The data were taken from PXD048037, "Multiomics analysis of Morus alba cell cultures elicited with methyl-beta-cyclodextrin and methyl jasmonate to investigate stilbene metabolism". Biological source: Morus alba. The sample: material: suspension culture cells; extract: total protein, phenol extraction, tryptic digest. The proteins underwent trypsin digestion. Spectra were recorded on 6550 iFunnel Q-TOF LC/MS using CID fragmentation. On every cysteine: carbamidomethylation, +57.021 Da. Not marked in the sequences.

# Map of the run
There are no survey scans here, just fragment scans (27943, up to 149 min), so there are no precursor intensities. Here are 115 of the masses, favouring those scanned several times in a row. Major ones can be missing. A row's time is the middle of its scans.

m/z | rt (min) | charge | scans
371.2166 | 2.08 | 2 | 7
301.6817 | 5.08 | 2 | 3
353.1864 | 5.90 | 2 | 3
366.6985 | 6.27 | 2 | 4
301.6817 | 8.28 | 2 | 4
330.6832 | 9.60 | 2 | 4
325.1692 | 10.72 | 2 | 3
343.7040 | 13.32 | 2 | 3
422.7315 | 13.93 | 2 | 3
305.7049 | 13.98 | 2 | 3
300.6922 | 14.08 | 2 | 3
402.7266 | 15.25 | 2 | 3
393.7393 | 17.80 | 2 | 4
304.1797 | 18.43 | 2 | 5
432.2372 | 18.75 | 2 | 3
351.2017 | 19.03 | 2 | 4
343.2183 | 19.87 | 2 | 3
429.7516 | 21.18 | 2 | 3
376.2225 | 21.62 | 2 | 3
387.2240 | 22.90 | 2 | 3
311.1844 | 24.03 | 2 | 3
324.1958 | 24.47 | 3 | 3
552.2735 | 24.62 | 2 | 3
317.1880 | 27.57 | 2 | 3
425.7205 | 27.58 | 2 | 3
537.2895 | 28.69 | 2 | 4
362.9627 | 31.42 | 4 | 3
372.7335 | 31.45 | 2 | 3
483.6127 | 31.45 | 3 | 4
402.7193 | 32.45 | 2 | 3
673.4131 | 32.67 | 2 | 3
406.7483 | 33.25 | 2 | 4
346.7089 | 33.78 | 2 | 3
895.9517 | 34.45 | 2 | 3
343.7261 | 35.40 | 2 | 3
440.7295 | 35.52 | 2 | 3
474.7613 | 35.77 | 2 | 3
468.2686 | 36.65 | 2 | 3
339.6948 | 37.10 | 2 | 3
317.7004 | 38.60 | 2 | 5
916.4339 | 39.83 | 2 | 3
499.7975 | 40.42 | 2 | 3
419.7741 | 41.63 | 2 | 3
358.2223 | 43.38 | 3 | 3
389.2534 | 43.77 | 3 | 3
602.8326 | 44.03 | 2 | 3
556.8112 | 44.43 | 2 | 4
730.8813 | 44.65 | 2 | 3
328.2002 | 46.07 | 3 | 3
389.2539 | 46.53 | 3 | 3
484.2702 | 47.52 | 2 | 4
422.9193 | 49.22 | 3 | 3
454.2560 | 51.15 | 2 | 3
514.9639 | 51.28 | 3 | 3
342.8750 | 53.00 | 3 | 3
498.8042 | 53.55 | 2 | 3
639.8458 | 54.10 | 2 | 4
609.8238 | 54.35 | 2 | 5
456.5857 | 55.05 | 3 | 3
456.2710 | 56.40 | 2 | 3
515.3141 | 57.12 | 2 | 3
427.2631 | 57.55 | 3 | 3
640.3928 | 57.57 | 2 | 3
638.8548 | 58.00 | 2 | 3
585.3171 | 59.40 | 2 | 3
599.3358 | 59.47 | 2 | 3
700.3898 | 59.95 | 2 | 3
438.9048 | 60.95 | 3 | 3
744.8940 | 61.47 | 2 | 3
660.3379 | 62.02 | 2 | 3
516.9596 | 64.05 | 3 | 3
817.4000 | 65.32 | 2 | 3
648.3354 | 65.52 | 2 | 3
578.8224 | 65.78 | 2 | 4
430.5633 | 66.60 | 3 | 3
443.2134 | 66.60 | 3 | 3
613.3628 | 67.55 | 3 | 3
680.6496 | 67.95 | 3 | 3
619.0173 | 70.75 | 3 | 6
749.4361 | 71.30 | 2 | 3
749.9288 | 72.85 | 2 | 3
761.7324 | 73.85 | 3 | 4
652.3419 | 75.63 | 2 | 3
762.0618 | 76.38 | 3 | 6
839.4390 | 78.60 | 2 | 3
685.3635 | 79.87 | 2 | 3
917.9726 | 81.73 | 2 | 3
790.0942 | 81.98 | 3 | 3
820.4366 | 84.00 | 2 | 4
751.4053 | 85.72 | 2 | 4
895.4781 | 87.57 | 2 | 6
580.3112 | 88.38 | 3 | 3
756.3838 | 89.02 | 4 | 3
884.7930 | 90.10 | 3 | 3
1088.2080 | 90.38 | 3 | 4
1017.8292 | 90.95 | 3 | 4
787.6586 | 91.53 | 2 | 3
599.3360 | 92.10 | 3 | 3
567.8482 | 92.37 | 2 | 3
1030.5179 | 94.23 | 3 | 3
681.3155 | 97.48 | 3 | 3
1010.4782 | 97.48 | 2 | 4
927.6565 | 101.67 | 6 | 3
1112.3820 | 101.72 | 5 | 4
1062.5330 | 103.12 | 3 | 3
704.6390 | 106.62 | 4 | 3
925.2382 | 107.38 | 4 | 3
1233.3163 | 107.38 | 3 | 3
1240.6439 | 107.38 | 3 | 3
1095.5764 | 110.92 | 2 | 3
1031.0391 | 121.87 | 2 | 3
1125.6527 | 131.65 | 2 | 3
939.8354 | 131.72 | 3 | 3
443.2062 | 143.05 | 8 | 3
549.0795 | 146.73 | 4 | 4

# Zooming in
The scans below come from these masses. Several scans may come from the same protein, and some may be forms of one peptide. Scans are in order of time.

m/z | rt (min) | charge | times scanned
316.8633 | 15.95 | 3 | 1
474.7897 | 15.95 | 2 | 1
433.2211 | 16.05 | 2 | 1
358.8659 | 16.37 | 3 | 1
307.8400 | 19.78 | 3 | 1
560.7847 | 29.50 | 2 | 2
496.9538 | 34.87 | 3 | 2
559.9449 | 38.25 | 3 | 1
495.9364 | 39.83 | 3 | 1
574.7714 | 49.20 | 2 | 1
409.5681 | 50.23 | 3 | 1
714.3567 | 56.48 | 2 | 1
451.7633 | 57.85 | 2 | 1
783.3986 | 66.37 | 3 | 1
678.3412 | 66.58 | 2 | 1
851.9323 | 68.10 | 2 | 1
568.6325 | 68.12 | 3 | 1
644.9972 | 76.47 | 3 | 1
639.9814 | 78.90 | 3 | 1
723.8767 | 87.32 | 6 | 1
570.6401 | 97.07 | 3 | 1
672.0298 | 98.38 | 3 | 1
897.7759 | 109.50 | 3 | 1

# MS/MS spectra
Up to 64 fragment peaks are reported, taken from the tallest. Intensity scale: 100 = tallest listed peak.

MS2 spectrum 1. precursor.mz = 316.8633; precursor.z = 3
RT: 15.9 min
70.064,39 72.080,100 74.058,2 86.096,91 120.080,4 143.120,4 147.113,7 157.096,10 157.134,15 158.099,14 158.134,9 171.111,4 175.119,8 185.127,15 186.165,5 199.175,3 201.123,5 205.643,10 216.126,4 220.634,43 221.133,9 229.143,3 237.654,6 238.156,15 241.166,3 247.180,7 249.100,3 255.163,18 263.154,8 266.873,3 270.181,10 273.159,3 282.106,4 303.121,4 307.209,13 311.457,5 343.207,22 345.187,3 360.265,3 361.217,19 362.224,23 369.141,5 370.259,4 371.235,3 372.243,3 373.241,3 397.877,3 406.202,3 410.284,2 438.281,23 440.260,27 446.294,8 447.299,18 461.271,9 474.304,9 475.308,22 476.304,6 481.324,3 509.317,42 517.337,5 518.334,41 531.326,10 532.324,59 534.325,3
Matches:
- ARPLAPPAR | 0.98
From: Heterogeneous nuclear ribonucleoprotein Q (L484_008031, W9QJ30, Morus notabilis)
Fragment assignments: 70.06 is Imm-P | 86.10 is Imm-L/I | 175.12 is y(1) | 220.63 is y(4)²⁺ | 255.16 is b(5)²⁺ | 343.21 is y(3) | 361.22 is y(7)²⁺ | 410.28 is a(4) | 438.28 is b(4) | 440.26 is y(4) | 481.32 is a(5) | 509.32 is b(5)

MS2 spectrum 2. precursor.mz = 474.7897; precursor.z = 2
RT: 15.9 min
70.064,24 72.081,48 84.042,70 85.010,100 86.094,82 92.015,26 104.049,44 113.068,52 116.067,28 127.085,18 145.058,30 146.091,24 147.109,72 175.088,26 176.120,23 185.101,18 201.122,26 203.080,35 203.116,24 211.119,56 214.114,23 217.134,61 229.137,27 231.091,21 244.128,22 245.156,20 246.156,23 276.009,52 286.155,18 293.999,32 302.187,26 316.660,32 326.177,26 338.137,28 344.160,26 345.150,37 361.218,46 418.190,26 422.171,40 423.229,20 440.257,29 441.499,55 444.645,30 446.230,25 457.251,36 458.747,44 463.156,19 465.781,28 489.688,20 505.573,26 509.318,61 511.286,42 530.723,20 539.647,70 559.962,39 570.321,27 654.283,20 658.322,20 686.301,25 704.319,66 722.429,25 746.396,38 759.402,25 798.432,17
Same neutral mass as scan 1, in a different charge state and at about the same time. Shared peaks include scan 1's b(5), y(4) and y(7)²⁺.
Matches:
- ARPLAPPAR | 0.85
From: Heterogeneous nuclear ribonucleoprotein Q (L484_008031, W9QJ30, Morus notabilis)
Fragment assignments: 70.06 is Imm-P | 86.09 is Imm-L/I | 211.12 is b(2)-NH3 | 246.16 is y(2) | 326.18 is y(3)-NH3 | 361.22 is y(7)²⁺ | 423.23 is y(4)-NH3 | 440.26 is y(4) | 465.78 is prec-H2O²⁺ | 509.32 is b(5)

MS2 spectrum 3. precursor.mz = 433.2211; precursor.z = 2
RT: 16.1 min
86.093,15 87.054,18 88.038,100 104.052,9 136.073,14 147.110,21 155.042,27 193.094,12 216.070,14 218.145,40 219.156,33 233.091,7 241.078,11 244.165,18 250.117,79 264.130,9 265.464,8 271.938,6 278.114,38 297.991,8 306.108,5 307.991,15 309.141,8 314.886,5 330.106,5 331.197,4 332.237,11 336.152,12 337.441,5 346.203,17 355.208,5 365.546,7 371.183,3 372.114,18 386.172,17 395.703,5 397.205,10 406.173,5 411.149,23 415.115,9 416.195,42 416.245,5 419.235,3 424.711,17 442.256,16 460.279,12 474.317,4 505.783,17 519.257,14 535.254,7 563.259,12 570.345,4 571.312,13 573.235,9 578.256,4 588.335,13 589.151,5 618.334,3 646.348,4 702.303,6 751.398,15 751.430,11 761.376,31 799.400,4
Matches:
- NYQELAK | 0.90
From: 5-formyltetrahydrofolate cyclo-ligase (L484_008940, W9QDX8, Morus notabilis)
Fragment assignments: 87.05 is a(1) | 250.12 is a(2) | 278.11 is b(2) | 406.17 is b(3) | 424.71 is prec-NH3²⁺ | 460.28 is y(4) | 571.31 is y(5)-NH3 | 588.34 is y(5) | 702.30 is b(6)-NH3 | 751.40 is y(6)

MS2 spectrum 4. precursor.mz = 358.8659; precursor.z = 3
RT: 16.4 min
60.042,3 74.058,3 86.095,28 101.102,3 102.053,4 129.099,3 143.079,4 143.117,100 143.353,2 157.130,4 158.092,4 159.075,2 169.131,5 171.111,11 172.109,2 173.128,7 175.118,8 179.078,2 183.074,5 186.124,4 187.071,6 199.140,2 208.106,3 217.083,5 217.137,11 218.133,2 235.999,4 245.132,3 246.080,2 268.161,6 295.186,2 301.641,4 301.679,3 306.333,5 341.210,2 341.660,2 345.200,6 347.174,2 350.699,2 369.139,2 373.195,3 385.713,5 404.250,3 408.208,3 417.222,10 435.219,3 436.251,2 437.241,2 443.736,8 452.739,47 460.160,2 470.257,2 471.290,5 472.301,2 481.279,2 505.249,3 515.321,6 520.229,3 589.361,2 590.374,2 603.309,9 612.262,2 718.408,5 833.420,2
Matches:
- GIADEGSIGKK | 0.85
From: Apoptotic chromatin condensation inducer in the nucleus (L484_020120, W9RB93, Morus notabilis)
Fragment assignments: 86.10 is Imm-L/I | 102.05 is Imm-E | 143.12 is a(2) | 159.08 is AD-CO internal | 171.11 is b(2) | 186.12 is GK internal | 187.07 is AD internal | 295.19 is y(6)²⁺ | 350.70 is y(7)-H2O²⁺ | 417.22 is y(8)²⁺ | 443.74 is y(9)-H2O²⁺ | 452.74 is y(9)²⁺ | 515.32 is y(5)-NH3 | 589.36 is y(6) | 612.26 is b(7)-H2O | 718.41 is y(7) | 833.42 is y(8)

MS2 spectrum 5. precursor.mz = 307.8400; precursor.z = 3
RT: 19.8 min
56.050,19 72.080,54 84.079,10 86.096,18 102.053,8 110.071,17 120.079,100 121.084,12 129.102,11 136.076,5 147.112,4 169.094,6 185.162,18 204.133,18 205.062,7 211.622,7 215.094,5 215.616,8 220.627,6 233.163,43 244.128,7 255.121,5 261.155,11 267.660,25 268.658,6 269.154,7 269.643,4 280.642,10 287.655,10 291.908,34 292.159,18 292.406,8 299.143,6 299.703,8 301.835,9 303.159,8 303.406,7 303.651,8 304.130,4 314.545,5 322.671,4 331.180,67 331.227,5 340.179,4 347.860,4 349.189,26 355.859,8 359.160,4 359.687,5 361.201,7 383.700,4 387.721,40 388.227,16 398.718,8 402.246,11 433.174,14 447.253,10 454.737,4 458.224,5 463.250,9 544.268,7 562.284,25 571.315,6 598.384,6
Matches:
- FLVDKDGK | 0.99
From: Glutathione peroxidase (L484_024291, W9QS90, Morus notabilis)
Fragment assignments: 72.08 is Imm-V | 84.08 is Imm-K-NH3 | 86.10 is Imm-L/I | 120.08 is Imm-F | 121.08 is Imm-F+i | 129.10 is y(1)-H2O | 147.11 is y(1) | 204.13 is y(2) | 215.62 is y(4)-NH3²⁺ | 233.16 is a(2) | 244.13 is DK internal | 261.16 is b(2) | 301.84 is prec-H2O³⁺ | 322.67 is y(6)-NH3²⁺ | 331.18 is y(6)²⁺ | 359.69 is b(6)²⁺ | 387.72 is y(7)²⁺ | 447.25 is y(4) | 458.22 is VDKD internal | 544.27 is y(5)-H2O | 562.28 is y(5)

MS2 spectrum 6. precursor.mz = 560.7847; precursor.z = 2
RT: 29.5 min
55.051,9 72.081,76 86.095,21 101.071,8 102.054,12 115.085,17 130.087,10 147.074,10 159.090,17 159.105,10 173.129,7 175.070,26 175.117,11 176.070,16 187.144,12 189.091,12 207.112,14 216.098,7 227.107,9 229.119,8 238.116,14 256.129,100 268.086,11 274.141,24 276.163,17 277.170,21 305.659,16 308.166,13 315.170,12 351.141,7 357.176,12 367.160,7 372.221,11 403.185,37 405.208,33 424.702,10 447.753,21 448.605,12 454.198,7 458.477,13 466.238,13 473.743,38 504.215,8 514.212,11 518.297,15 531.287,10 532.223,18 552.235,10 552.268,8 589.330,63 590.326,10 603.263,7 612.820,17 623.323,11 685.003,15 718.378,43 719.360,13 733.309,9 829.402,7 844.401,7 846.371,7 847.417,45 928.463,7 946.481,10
Matches:
- SSVEEAIETR | 0.90
From: Apoptotic chromatin condensation inducer in the nucleus (L484_020120, W9RB93, Morus notabilis)
Fragment assignments: 72.08 is Imm-V | 86.10 is Imm-L/I | 102.05 is Imm-E | 147.07 is a(2) | 175.07 is b(2) | 175.12 is y(1) | 229.12 is VE internal | 256.13 is b(3)-H2O | 274.14 is b(3) | 276.16 is y(2) | 403.19 is b(4) | 405.21 is y(3) | 473.74 is y(8)²⁺ | 514.21 is b(5)-H2O | 518.30 is y(4) | 532.22 is b(5) | 552.27 is prec-NH3²⁺ | 589.33 is y(5) | 603.26 is b(6) | 718.38 is y(6) | 829.40 is y(7)-H2O | 847.42 is y(7) | 928.46 is y(8)-H2O | 946.48 is y(8)

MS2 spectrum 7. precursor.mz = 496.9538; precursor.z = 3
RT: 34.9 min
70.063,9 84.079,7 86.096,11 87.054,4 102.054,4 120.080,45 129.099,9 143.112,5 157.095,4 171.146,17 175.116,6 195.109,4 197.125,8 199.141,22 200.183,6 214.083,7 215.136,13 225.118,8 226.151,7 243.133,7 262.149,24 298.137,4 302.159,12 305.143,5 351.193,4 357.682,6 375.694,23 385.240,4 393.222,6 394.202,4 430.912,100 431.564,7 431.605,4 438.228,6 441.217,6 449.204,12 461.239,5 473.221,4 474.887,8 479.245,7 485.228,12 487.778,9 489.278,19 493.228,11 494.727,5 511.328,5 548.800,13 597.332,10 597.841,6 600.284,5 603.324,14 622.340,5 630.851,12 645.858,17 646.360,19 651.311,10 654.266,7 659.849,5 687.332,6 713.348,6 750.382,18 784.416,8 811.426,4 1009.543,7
Matches:
- VVPPSPKPPTNSLR | 0.90
From: Apoptotic chromatin condensation inducer in the nucleus (L484_020120, W9RB93, Morus notabilis)
Fragment assignments: 70.06 is Imm-P | 84.08 is Imm-K-NH3 | 86.10 is Imm-L/I | 87.05 is Imm-N | 171.15 is a(2) | 175.12 is y(1) | 199.14 is b(2) | 393.22 is b(8)-NH3²⁺ | 489.28 is y(4) | 548.80 is y(10)²⁺ | 597.33 is y(11)²⁺ | 645.86 is y(12)²⁺ | 646.36 is y(12)²⁺+i | 784.42 is y(7)

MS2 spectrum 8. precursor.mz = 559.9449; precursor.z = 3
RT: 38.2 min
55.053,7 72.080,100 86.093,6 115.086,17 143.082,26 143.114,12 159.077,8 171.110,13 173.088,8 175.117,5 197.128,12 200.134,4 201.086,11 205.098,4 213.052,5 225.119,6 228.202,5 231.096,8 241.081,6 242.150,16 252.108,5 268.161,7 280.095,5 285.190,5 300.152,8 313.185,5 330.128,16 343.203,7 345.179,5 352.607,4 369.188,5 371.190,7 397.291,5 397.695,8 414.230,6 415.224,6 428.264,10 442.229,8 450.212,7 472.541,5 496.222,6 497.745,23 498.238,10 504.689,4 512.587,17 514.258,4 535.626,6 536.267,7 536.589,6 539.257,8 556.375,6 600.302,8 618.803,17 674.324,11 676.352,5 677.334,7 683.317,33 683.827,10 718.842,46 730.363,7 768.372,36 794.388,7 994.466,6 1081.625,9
Matches:
- AAVAEELAEGHGDVGPR | 0.99
From: Malic enzyme (L484_006551, W9SLQ6, Morus notabilis)
Fragment assignments: 72.08 is Imm-V | 86.09 is Imm-L/I | 115.09 is a(2) | 143.08 is b(2) | 175.12 is y(1) | 201.09 is AE internal | 242.15 is b(3) | 252.11 is GHG internal | 285.19 is a(4) | 300.15 is VAE internal | 313.19 is b(4) | 330.13 is AEE internal | 369.19 is y(7)²⁺ | 371.19 is AVAE internal | 397.70 is y(8)²⁺ | 414.23 is a(5) | 428.26 is y(4) | 442.23 is b(5) | 497.75 is y(10)²⁺ | 512.59 is y(15)³⁺ | 536.27 is y(16)³⁺ | 600.30 is y(6) | 618.80 is y(12)²⁺ | 674.32 is y(13)-H2O²⁺ | 683.32 is y(13)²⁺ | 718.84 is y(14)²⁺ | 768.37 is y(15)²⁺ | 794.39 is y(8) | 994.47 is y(10)

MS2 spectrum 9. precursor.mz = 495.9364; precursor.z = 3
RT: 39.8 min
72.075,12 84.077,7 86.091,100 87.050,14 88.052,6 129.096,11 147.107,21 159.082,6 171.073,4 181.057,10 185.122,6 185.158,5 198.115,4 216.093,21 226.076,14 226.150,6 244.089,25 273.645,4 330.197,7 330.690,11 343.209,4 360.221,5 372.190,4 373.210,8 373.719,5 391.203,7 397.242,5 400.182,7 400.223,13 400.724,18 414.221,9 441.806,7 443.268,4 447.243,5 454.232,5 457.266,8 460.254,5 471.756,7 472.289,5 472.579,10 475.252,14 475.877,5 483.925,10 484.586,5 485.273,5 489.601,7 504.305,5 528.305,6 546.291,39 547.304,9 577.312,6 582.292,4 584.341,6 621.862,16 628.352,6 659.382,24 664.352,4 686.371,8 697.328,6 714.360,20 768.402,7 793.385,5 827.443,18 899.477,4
Matches:
- NELKDNIIADNVK | 0.99
From: Apoptotic chromatin condensation inducer in the nucleus (L484_020120, W9RB93, Morus notabilis)
Fragment assignments: 244.09 is b(2) | 273.65 is y(5)²⁺ | 360.22 is y(3) | 400.18 is ADNV internal | 414.22 is b(7)²⁺ | 475.25 is y(4) | 485.27 is b(4) | 546.29 is y(5) | 582.29 is b(5)-H2O | 621.86 is y(11)²⁺ | 659.38 is y(6) | 686.37 is y(12)²⁺ | 697.33 is b(6)-NH3

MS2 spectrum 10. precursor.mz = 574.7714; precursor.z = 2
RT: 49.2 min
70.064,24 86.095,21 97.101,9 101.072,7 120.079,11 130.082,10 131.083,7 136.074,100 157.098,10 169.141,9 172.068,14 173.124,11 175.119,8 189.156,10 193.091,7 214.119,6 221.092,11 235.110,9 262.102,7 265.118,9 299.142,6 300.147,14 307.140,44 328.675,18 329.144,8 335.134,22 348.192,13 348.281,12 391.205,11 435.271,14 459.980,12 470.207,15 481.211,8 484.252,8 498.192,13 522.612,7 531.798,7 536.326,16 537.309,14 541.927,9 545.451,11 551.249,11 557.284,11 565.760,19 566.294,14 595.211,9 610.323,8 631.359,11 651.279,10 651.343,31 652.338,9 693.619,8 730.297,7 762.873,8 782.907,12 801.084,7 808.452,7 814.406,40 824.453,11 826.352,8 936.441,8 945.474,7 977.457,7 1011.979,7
Matches:
- GGGYYDTFIR | 0.99
From: 5-formyltetrahydrofolate cyclo-ligase (L484_008940, W9QDX8, Morus notabilis)
Fragment assignments: 86.10 is Imm-L/I | 120.08 is Imm-F | 136.07 is Imm-Y | 175.12 is y(1) | 307.14 is a(4) | 335.13 is b(4) | 435.27 is y(3) | 498.19 is b(5) | 536.33 is y(4) | 565.76 is prec-H2O²⁺ | 595.21 is b(6)-H2O | 651.34 is y(5) | 814.41 is y(6) | 977.46 is y(7)

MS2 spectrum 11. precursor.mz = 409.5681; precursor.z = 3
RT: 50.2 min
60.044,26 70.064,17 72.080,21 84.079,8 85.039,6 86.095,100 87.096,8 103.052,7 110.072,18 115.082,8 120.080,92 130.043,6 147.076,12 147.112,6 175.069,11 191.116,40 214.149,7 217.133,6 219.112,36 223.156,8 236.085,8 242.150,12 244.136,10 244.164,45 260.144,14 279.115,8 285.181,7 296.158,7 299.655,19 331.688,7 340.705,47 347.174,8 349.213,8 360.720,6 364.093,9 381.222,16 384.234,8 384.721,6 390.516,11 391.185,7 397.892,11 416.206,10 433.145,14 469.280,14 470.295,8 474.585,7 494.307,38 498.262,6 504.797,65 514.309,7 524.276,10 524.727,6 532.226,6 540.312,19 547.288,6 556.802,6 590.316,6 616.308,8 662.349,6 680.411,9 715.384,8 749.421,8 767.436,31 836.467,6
Matches:
- FAAGISSVLHPK | 0.99
From: coproporphyrinogen oxidase (L484_012704, W9S1H4, Morus notabilis)
Fragment assignments: 60.04 is Imm-S | 70.06 is Imm-P | 72.08 is Imm-V | 84.08 is Imm-K-NH3 | 86.10 is Imm-L/I | 110.07 is Imm-H | 120.08 is Imm-F | 147.08 is SS-CO internal | 147.11 is y(1) | 175.07 is SS internal | 191.12 is y(3)²⁺ | 219.11 is b(2) | 242.15 is AGI internal | 244.16 is y(2) | 340.71 is y(6)²⁺ | 347.17 is b(4) | 381.22 is y(3) | 469.28 is y(9)²⁺ | 494.31 is y(4) | 504.80 is y(10)²⁺ | 540.31 is y(11)²⁺ | 547.29 is b(6) | 616.31 is b(7)-H2O | 680.41 is y(6) | 715.38 is b(8)-H2O | 749.42 is y(7)-H2O | 767.44 is y(7)

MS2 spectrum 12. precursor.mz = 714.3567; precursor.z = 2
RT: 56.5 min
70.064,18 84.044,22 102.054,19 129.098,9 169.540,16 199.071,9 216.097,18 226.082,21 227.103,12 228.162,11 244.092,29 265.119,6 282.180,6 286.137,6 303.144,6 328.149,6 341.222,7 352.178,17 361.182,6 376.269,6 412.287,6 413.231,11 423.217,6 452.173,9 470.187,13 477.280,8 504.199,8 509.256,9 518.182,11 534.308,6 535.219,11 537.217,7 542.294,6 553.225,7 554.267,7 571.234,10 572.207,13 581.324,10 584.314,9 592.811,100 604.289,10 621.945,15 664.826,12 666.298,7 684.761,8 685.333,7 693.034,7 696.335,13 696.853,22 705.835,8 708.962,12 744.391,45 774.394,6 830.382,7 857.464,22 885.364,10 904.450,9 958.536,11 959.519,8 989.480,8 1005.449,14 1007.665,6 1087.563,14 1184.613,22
Matches:
- ENPETIYSFTVK | 0.99
From: Glutathione peroxidase (L484_024291, W9QS90, Morus notabilis)
Fragment assignments: 70.06 is Imm-P | 84.04 is Imm-E-H2O | 102.05 is a(1) | 216.10 is a(2) | 226.08 is b(2)-H2O | 227.10 is PE internal | 244.09 is b(2) | 328.15 is PET internal | 452.17 is b(4)-H2O | 470.19 is b(4) | 553.23 is b(5)-H2O | 571.23 is b(5) | 581.32 is y(5) | 592.81 is y(10)²⁺ | 705.84 is prec-NH3²⁺ | 744.39 is y(6) | 857.46 is y(7) | 1087.56 is y(9) | 1184.61 is y(10)

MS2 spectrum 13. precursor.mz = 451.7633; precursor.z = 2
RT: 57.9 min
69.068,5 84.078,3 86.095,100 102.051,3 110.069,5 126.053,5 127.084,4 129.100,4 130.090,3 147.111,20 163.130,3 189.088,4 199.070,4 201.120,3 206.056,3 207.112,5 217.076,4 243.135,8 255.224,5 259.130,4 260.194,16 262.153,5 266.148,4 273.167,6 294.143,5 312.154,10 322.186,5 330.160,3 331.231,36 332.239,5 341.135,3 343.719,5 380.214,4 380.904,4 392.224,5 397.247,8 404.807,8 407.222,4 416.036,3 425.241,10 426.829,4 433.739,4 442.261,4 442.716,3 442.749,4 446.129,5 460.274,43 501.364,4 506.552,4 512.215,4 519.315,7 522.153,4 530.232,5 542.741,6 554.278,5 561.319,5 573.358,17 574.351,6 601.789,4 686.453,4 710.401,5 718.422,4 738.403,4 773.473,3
Matches:
- ESLLEALK | 0.99
From: Protein CutA (L484_000757, W9SDS0, Morus notabilis)
Fragment assignments: 86.10 is Imm-L/I | 129.10 is y(1)-H2O | 147.11 is y(1) | 189.09 is a(2) | 199.07 is b(2)-H2O | 201.12 is SL internal | 217.08 is b(2) | 260.19 is y(2) | 312.15 is b(3)-H2O | 330.16 is b(3) | 331.23 is y(3) | 343.72 is y(6)²⁺ | 425.24 is b(4)-H2O | 442.26 is y(4)-H2O | 442.75 is prec-H2O²⁺ | 460.27 is y(4) | 554.28 is b(5)-H2O | 573.36 is y(5) | 686.45 is y(6) | 738.40 is b(7)-H2O | 773.47 is y(7)

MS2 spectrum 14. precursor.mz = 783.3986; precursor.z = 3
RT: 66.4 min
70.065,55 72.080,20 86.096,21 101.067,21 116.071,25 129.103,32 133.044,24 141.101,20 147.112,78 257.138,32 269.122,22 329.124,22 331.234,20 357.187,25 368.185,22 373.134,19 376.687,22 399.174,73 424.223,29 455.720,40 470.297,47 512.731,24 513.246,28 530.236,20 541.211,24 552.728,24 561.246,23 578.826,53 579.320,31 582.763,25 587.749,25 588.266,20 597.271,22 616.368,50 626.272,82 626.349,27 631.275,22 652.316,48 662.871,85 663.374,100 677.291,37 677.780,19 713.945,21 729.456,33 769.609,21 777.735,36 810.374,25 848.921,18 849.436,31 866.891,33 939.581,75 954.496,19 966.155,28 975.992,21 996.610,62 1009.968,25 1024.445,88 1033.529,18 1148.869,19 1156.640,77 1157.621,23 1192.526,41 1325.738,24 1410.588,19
Matches:
- FHNPGVQEDPACGPLIDAVAIK | 0.99
From: DUF642 domain-containing protein (L484_003208, W9RT32, Morus notabilis)
Fragment assignments: 70.07 is Imm-P | 72.08 is Imm-V | 86.10 is Imm-L/I | 129.10 is y(1)-H2O | 133.04 is Imm-C(cam) | 147.11 is y(1) | 257.14 is a(2) | 331.23 is y(3) | 373.13 is QED internal | 399.17 is b(3) | 470.30 is y(9)²⁺ | 512.73 is b(9)²⁺ | 561.25 is b(10)²⁺ | 578.83 is y(11)²⁺ | 588.27 is b(11)-NH3²⁺ | 616.37 is y(6) | 652.32 is b(6) | 662.87 is y(13)²⁺ | 663.37 is y(13)²⁺+i | 729.46 is y(7) | 810.37 is b(15)²⁺ | 848.92 is y(16)²⁺ | 939.58 is y(9) | 996.61 is y(10) | 1024.45 is b(9) | 1156.64 is y(11) | 1192.53 is b(11)

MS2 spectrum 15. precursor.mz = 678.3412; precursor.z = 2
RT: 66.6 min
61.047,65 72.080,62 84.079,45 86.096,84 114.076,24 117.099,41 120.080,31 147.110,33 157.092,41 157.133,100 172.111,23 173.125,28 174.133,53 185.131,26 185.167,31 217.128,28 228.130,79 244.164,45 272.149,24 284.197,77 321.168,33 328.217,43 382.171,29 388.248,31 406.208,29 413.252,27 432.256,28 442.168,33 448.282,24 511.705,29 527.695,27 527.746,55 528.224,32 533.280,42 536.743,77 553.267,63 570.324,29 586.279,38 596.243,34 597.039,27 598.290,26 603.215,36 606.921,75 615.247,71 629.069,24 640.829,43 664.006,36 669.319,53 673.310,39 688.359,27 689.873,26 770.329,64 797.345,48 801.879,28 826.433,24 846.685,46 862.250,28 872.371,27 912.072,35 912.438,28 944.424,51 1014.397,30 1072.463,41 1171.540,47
Matches:
- AIVQFEDFQMK | 0.99
From: Malic enzyme (L484_006551, W9SLQ6, Morus notabilis)
Fragment assignments: 72.08 is Imm-V | 86.10 is Imm-L/I | 120.08 is Imm-F | 157.13 is a(2) | 185.13 is b(2) | 284.20 is b(3) | 406.21 is y(3) | 527.75 is y(8)-H2O²⁺ | 528.22 is y(8)-NH3²⁺ | 536.74 is y(8)²⁺ | 586.28 is y(9)²⁺ | 669.32 is prec-H2O²⁺ | 688.36 is b(6) | 797.35 is y(6) | 944.42 is y(7) | 1072.46 is y(8) | 1171.54 is y(9)

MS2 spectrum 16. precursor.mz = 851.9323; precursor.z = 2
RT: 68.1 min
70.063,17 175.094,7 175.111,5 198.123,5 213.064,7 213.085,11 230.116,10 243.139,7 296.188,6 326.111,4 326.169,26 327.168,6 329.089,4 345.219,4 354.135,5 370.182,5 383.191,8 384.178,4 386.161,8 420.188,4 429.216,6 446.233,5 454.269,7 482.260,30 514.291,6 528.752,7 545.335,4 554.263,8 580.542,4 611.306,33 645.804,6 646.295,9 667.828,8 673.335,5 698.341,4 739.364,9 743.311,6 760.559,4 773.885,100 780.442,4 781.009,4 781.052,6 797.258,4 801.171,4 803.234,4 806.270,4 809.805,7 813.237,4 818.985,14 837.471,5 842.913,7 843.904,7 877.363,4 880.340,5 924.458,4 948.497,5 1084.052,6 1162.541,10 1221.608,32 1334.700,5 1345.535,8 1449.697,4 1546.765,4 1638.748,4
Matches:
- GVPDLPQCGFSSLAVR | 0.90
From: Monothiol glutaredoxin-S15 (L484_005131, W9QF66, Morus notabilis)
Fragment assignments: 70.06 is Imm-P | 213.09 is PD internal | 326.17 is PDL internal | 345.22 is y(3) | 482.26 is b(5) | 545.34 is y(5) | 554.26 is y(10)-NH3²⁺ | 611.31 is y(11)²⁺ | 773.89 is y(14)²⁺ | 842.91 is prec-H2O²⁺ | 1221.61 is y(11) | 1334.70 is y(12) | 1449.70 is y(13) | 1546.77 is y(14)

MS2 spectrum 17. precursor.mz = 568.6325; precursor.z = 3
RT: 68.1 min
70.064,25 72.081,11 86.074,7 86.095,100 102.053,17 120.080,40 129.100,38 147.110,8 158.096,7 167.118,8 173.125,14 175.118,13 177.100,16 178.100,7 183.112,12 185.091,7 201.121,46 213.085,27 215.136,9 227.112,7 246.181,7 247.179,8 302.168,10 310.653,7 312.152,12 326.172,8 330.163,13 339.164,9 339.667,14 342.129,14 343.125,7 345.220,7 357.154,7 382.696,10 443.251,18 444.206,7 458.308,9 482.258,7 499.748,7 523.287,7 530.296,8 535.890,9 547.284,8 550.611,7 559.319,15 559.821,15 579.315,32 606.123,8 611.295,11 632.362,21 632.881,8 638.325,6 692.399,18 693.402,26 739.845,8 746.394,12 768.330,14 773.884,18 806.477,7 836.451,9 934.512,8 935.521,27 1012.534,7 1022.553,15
Matches:
- GVPDLPQCGFSSLAVR picked at isotope +1 | 0.90
From: Monothiol glutaredoxin-S15 (L484_005131, W9QF66, Morus notabilis)
Fragment assignments: 70.06 is Imm-P | 72.08 is Imm-V | 86.10 is Imm-L/I | 120.08 is Imm-F | 129.10 is a(2) | 175.12 is y(1) | 312.15 is VPD internal | 326.17 is PDL internal | 345.22 is y(3) | 458.31 is y(4) | 482.26 is b(5) | 579.32 is b(6) | 611.30 is y(11)²⁺ | 632.36 is y(6) | 773.88 is y(14)²⁺ | 836.45 is y(8)

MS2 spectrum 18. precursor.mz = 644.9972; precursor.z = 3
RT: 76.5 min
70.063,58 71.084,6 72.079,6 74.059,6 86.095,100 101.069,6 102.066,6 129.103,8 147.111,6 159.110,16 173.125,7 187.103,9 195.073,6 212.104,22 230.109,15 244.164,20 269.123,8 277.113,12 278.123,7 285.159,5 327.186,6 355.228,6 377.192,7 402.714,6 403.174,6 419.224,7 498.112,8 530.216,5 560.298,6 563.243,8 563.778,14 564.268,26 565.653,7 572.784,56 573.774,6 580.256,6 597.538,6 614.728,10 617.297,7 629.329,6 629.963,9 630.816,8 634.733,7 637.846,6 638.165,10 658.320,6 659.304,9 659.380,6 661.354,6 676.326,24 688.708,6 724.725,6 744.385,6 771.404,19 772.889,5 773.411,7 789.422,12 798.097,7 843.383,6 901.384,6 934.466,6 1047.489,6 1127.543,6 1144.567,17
Matches:
- TQFEGLLPNGNFEELPK | 0.90
From: DUF642 domain-containing protein (L484_003208, W9RT32, Morus notabilis)
Fragment assignments: 70.06 is Imm-P | 74.06 is y(1)²⁺ | 86.10 is Imm-L/I | 101.07 is Imm-Q | 129.10 is y(1)-H2O | 147.11 is y(1) | 212.10 is b(2)-H2O | 230.11 is b(2) | 244.16 is y(2) | 269.12 is PNG internal | 563.24 is b(5) | 563.78 is y(10)-H2O²⁺ | 564.27 is y(10)-NH3²⁺ | 572.78 is y(10)²⁺ | 629.33 is y(11)²⁺ | 658.32 is b(6)-H2O | 659.30 is b(6)-NH3 | 676.33 is b(6) | 744.39 is y(6)-H2O | 771.40 is b(7)-H2O | 789.42 is b(7) | 1047.49 is y(9) | 1127.54 is y(10)-NH3 | 1144.57 is y(10)

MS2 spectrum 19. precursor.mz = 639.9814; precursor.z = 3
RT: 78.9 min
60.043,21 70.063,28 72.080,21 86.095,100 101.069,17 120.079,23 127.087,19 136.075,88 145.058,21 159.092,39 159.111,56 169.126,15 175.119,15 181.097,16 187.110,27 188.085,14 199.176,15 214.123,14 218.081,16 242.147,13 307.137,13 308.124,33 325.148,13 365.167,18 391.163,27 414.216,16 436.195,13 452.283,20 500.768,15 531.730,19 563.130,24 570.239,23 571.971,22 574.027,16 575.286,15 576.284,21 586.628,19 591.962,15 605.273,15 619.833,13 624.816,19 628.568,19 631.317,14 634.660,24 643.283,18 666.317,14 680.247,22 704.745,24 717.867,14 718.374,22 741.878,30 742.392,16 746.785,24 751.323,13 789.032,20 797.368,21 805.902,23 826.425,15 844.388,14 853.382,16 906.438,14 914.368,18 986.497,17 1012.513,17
Matches:
- SGYQDELLWGASWIHR | 0.50
From: Endoglucanase (L484_015352, W9RC29, Morus notabilis), if the peptide is right
Fragment assignments: 60.04 is Imm-S | 86.10 is Imm-L/I | 101.07 is Imm-Q | 136.08 is Imm-Y | 145.06 is b(2) | 159.09 is Imm-W | 175.12 is y(1) | 308.12 is b(3) | 591.96 is y(14)³⁺ | 619.83 is y(10)²⁺ | 680.25 is b(6) | 741.88 is y(12)²⁺ | 805.90 is y(13)²⁺ | 826.43 is y(7) | 906.44 is b(8) | 1012.51 is y(8)

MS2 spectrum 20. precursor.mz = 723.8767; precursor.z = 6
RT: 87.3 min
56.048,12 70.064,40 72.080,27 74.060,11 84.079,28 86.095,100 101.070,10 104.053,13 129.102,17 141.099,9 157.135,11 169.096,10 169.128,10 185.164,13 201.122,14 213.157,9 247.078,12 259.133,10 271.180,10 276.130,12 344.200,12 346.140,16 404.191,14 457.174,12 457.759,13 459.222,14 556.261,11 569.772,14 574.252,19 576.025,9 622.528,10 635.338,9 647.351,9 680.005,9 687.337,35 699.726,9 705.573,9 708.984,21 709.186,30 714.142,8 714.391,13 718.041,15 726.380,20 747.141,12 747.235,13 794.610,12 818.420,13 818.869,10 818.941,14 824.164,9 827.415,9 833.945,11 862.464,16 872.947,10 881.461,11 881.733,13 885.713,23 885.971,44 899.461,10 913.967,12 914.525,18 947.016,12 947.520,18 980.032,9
Matches: unassigned

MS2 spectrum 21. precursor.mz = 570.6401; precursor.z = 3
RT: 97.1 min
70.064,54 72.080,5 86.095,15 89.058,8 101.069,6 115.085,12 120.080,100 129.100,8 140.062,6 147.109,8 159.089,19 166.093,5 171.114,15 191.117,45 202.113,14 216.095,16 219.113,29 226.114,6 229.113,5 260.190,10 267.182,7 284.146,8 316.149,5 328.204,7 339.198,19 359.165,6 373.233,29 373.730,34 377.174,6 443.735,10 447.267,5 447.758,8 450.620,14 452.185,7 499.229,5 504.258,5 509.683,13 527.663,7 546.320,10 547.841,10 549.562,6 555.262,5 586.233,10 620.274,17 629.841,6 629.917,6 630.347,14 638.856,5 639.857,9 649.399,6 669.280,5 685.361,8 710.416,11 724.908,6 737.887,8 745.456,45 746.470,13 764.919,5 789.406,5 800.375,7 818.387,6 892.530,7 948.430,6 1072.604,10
Matches:
- AFSQWPTFPQIFIK | 0.90
From: Monothiol glutaredoxin-S15 (L484_005131, W9QF66, Morus notabilis)
Fragment assignments: 70.06 is Imm-P | 86.10 is Imm-L/I | 101.07 is Imm-Q | 120.08 is Imm-F | 159.09 is Imm-W | 191.12 is a(2) | 219.11 is b(2) | 373.23 is y(6)²⁺ | 499.23 is SQWP internal | 620.27 is b(5) | 629.84 is y(10)-H2O²⁺ | 630.35 is y(10)-NH3²⁺ | 638.86 is y(10)²⁺ | 737.89 is y(12)-NH3²⁺ | 745.46 is y(6) | 800.38 is b(7)-H2O | 818.39 is b(7) | 892.53 is y(7) | 948.43 is b(8)-NH3 | 1072.60 is y(9)-H2O

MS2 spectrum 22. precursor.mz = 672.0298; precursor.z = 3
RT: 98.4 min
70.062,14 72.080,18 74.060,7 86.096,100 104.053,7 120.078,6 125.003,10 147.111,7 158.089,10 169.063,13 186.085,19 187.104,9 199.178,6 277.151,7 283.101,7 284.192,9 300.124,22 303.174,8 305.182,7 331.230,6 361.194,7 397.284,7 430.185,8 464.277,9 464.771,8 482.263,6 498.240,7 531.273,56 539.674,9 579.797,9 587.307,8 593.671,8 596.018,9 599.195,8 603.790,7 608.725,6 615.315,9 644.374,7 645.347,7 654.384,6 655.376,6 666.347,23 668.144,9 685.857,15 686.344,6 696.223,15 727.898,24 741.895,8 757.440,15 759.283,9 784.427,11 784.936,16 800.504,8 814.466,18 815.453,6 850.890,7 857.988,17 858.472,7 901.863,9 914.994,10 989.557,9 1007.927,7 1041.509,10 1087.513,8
Matches: no confident match

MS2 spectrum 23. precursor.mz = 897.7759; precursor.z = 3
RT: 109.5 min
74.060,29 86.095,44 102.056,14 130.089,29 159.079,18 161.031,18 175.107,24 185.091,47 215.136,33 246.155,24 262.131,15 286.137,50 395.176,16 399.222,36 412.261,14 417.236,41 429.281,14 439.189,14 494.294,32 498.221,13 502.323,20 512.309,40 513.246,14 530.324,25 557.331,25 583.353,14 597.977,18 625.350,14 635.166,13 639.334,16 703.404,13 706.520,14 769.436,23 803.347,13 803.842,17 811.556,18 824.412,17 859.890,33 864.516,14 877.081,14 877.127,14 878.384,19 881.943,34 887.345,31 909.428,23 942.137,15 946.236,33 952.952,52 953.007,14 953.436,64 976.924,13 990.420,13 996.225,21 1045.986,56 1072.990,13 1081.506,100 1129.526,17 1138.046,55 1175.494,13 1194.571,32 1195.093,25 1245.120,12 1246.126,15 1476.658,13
Matches:
- TTTLLAWSVIEFGDEMGSQIEHAR | 0.99
From: Endoglucanase (L484_015352, W9RC29, Morus notabilis)
Fragment assignments: 74.06 is a(1) | 86.10 is Imm-L/I | 102.06 is Imm-E | 175.11 is a(2) | 185.09 is b(2)-H2O | 246.16 is y(2) | 286.14 is b(3)-H2O | 399.22 is b(4)-H2O | 417.24 is b(4) | 502.32 is a(5) | 512.31 is b(5)-H2O | 530.32 is b(5) | 583.35 is b(6)-H2O | 625.35 is y(5) | 769.44 is b(7)-H2O | 803.35 is y(14)²⁺ | 803.84 is y(14)²⁺+i | 859.89 is y(15)²⁺ | 909.43 is y(16)²⁺ | 952.95 is y(17)²⁺ | 1045.99 is y(18)²⁺ | 1072.99 is y(19)-NH3²⁺ | 1081.51 is y(19)²⁺ | 1129.53 is y(20)-NH3²⁺ | 1138.05 is y(20)²⁺ | 1194.57 is y(21)²⁺ | 1245.12 is y(22)²⁺ | 1476.66 is y(13)

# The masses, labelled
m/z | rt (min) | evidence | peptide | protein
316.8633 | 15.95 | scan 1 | ARPLAPPAR | Heterogeneous nuclear ribonucleoprotein Q (W9QJ30)
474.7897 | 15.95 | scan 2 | ARPLAPPAR | Heterogeneous nuclear ribonucleoprotein Q (W9QJ30)
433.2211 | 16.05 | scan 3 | NYQELAK | 5-formyltetrahydrofolate cyclo-ligase (W9QDX8)
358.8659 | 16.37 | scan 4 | GIADEGSIGKK | Apoptotic chromatin condensation inducer in the nucleus (W9RB93)
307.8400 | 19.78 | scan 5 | FLVDKDGK | Glutathione peroxidase (W9QS90)
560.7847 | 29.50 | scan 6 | SSVEEAIETR | Apoptotic chromatin condensation inducer in the nucleus (W9RB93)
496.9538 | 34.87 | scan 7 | VVPPSPKPPTNSLR | Apoptotic chromatin condensation inducer in the nucleus (W9RB93)
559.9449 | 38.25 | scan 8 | AAVAEELAEGHGDVGPR | Malic enzyme (W9SLQ6)
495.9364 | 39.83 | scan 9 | NELKDNIIADNVK | Apoptotic chromatin condensation inducer in the nucleus (W9RB93)
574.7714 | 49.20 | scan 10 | GGGYYDTFIR | 5-formyltetrahydrofolate cyclo-ligase (W9QDX8)
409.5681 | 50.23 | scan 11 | FAAGISSVLHPK | coproporphyrinogen oxidase (W9S1H4)
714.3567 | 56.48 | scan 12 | ENPETIYSFTVK | Glutathione peroxidase (W9QS90)
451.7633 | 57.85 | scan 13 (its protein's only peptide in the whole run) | ESLLEALK | Protein CutA (W9SDS0) (rests on one peptide)
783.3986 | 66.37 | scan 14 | FHNPGVQEDPACGPLIDAVAIK | DUF642 domain-containing protein (W9RT32)
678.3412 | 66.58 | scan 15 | AIVQFEDFQMK | Malic enzyme (W9SLQ6)
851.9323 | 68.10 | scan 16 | GVPDLPQCGFSSLAVR | Monothiol glutaredoxin-S15 (W9QF66)
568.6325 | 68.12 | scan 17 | GVPDLPQCGFSSLAVR picked at isotope +1 | Monothiol glutaredoxin-S15 (W9QF66)
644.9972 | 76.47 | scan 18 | TQFEGLLPNGNFEELPK | DUF642 domain-containing protein (W9RT32)
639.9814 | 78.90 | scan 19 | SGYQDELLWGASWIHR (only a guess) | Endoglucanase (W9RC29), if the peptide is right
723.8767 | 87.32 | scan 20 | unlabelled | -
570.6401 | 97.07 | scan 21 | AFSQWPTFPQIFIK | Monothiol glutaredoxin-S15 (W9QF66)
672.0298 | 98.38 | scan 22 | unlabelled | -
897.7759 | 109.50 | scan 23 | TTTLLAWSVIEFGDEMGSQIEHAR | Endoglucanase (W9RC29)

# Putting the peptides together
- Scans 3 and 10: 2 peptides of 5-formyltetrahydrofolate cyclo-ligase (L484_008940, W9QDX8, Morus notabilis). These scans cover residues 87-103 of its 166 residues.
- Scans 4, 6, 7 and 9: 4 peptides of Apoptotic chromatin condensation inducer in the nucleus (L484_020120, W9RB93, Morus notabilis). These scans cover residues 87-97, 285-297, 511-524 and 564-573 of its 713 residues.
- Scans 5 and 12: 2 peptides of Glutathione peroxidase (L484_024291, W9QS90, Morus notabilis). These scans cover residues 9-20 and 140-147 of its 192 residues.
- Scans 8 and 15: 2 peptides of Malic enzyme (L484_006551, W9SLQ6, Morus notabilis). These scans cover residues 266-276 and 533-549 of its 689 residues.
- Scans 14 and 18: 2 peptides of DUF642 domain-containing protein (L484_003208, W9RT32, Morus notabilis). These scans cover residues 32-48 and 171-192 of its 376 residues.
- Scans 16, 17 and 21: 2 peptides of Monothiol glutaredoxin-S15 (L484_005131, W9QF66, Morus notabilis). These scans cover residues 81-96 and 122-135 of its 201 residues.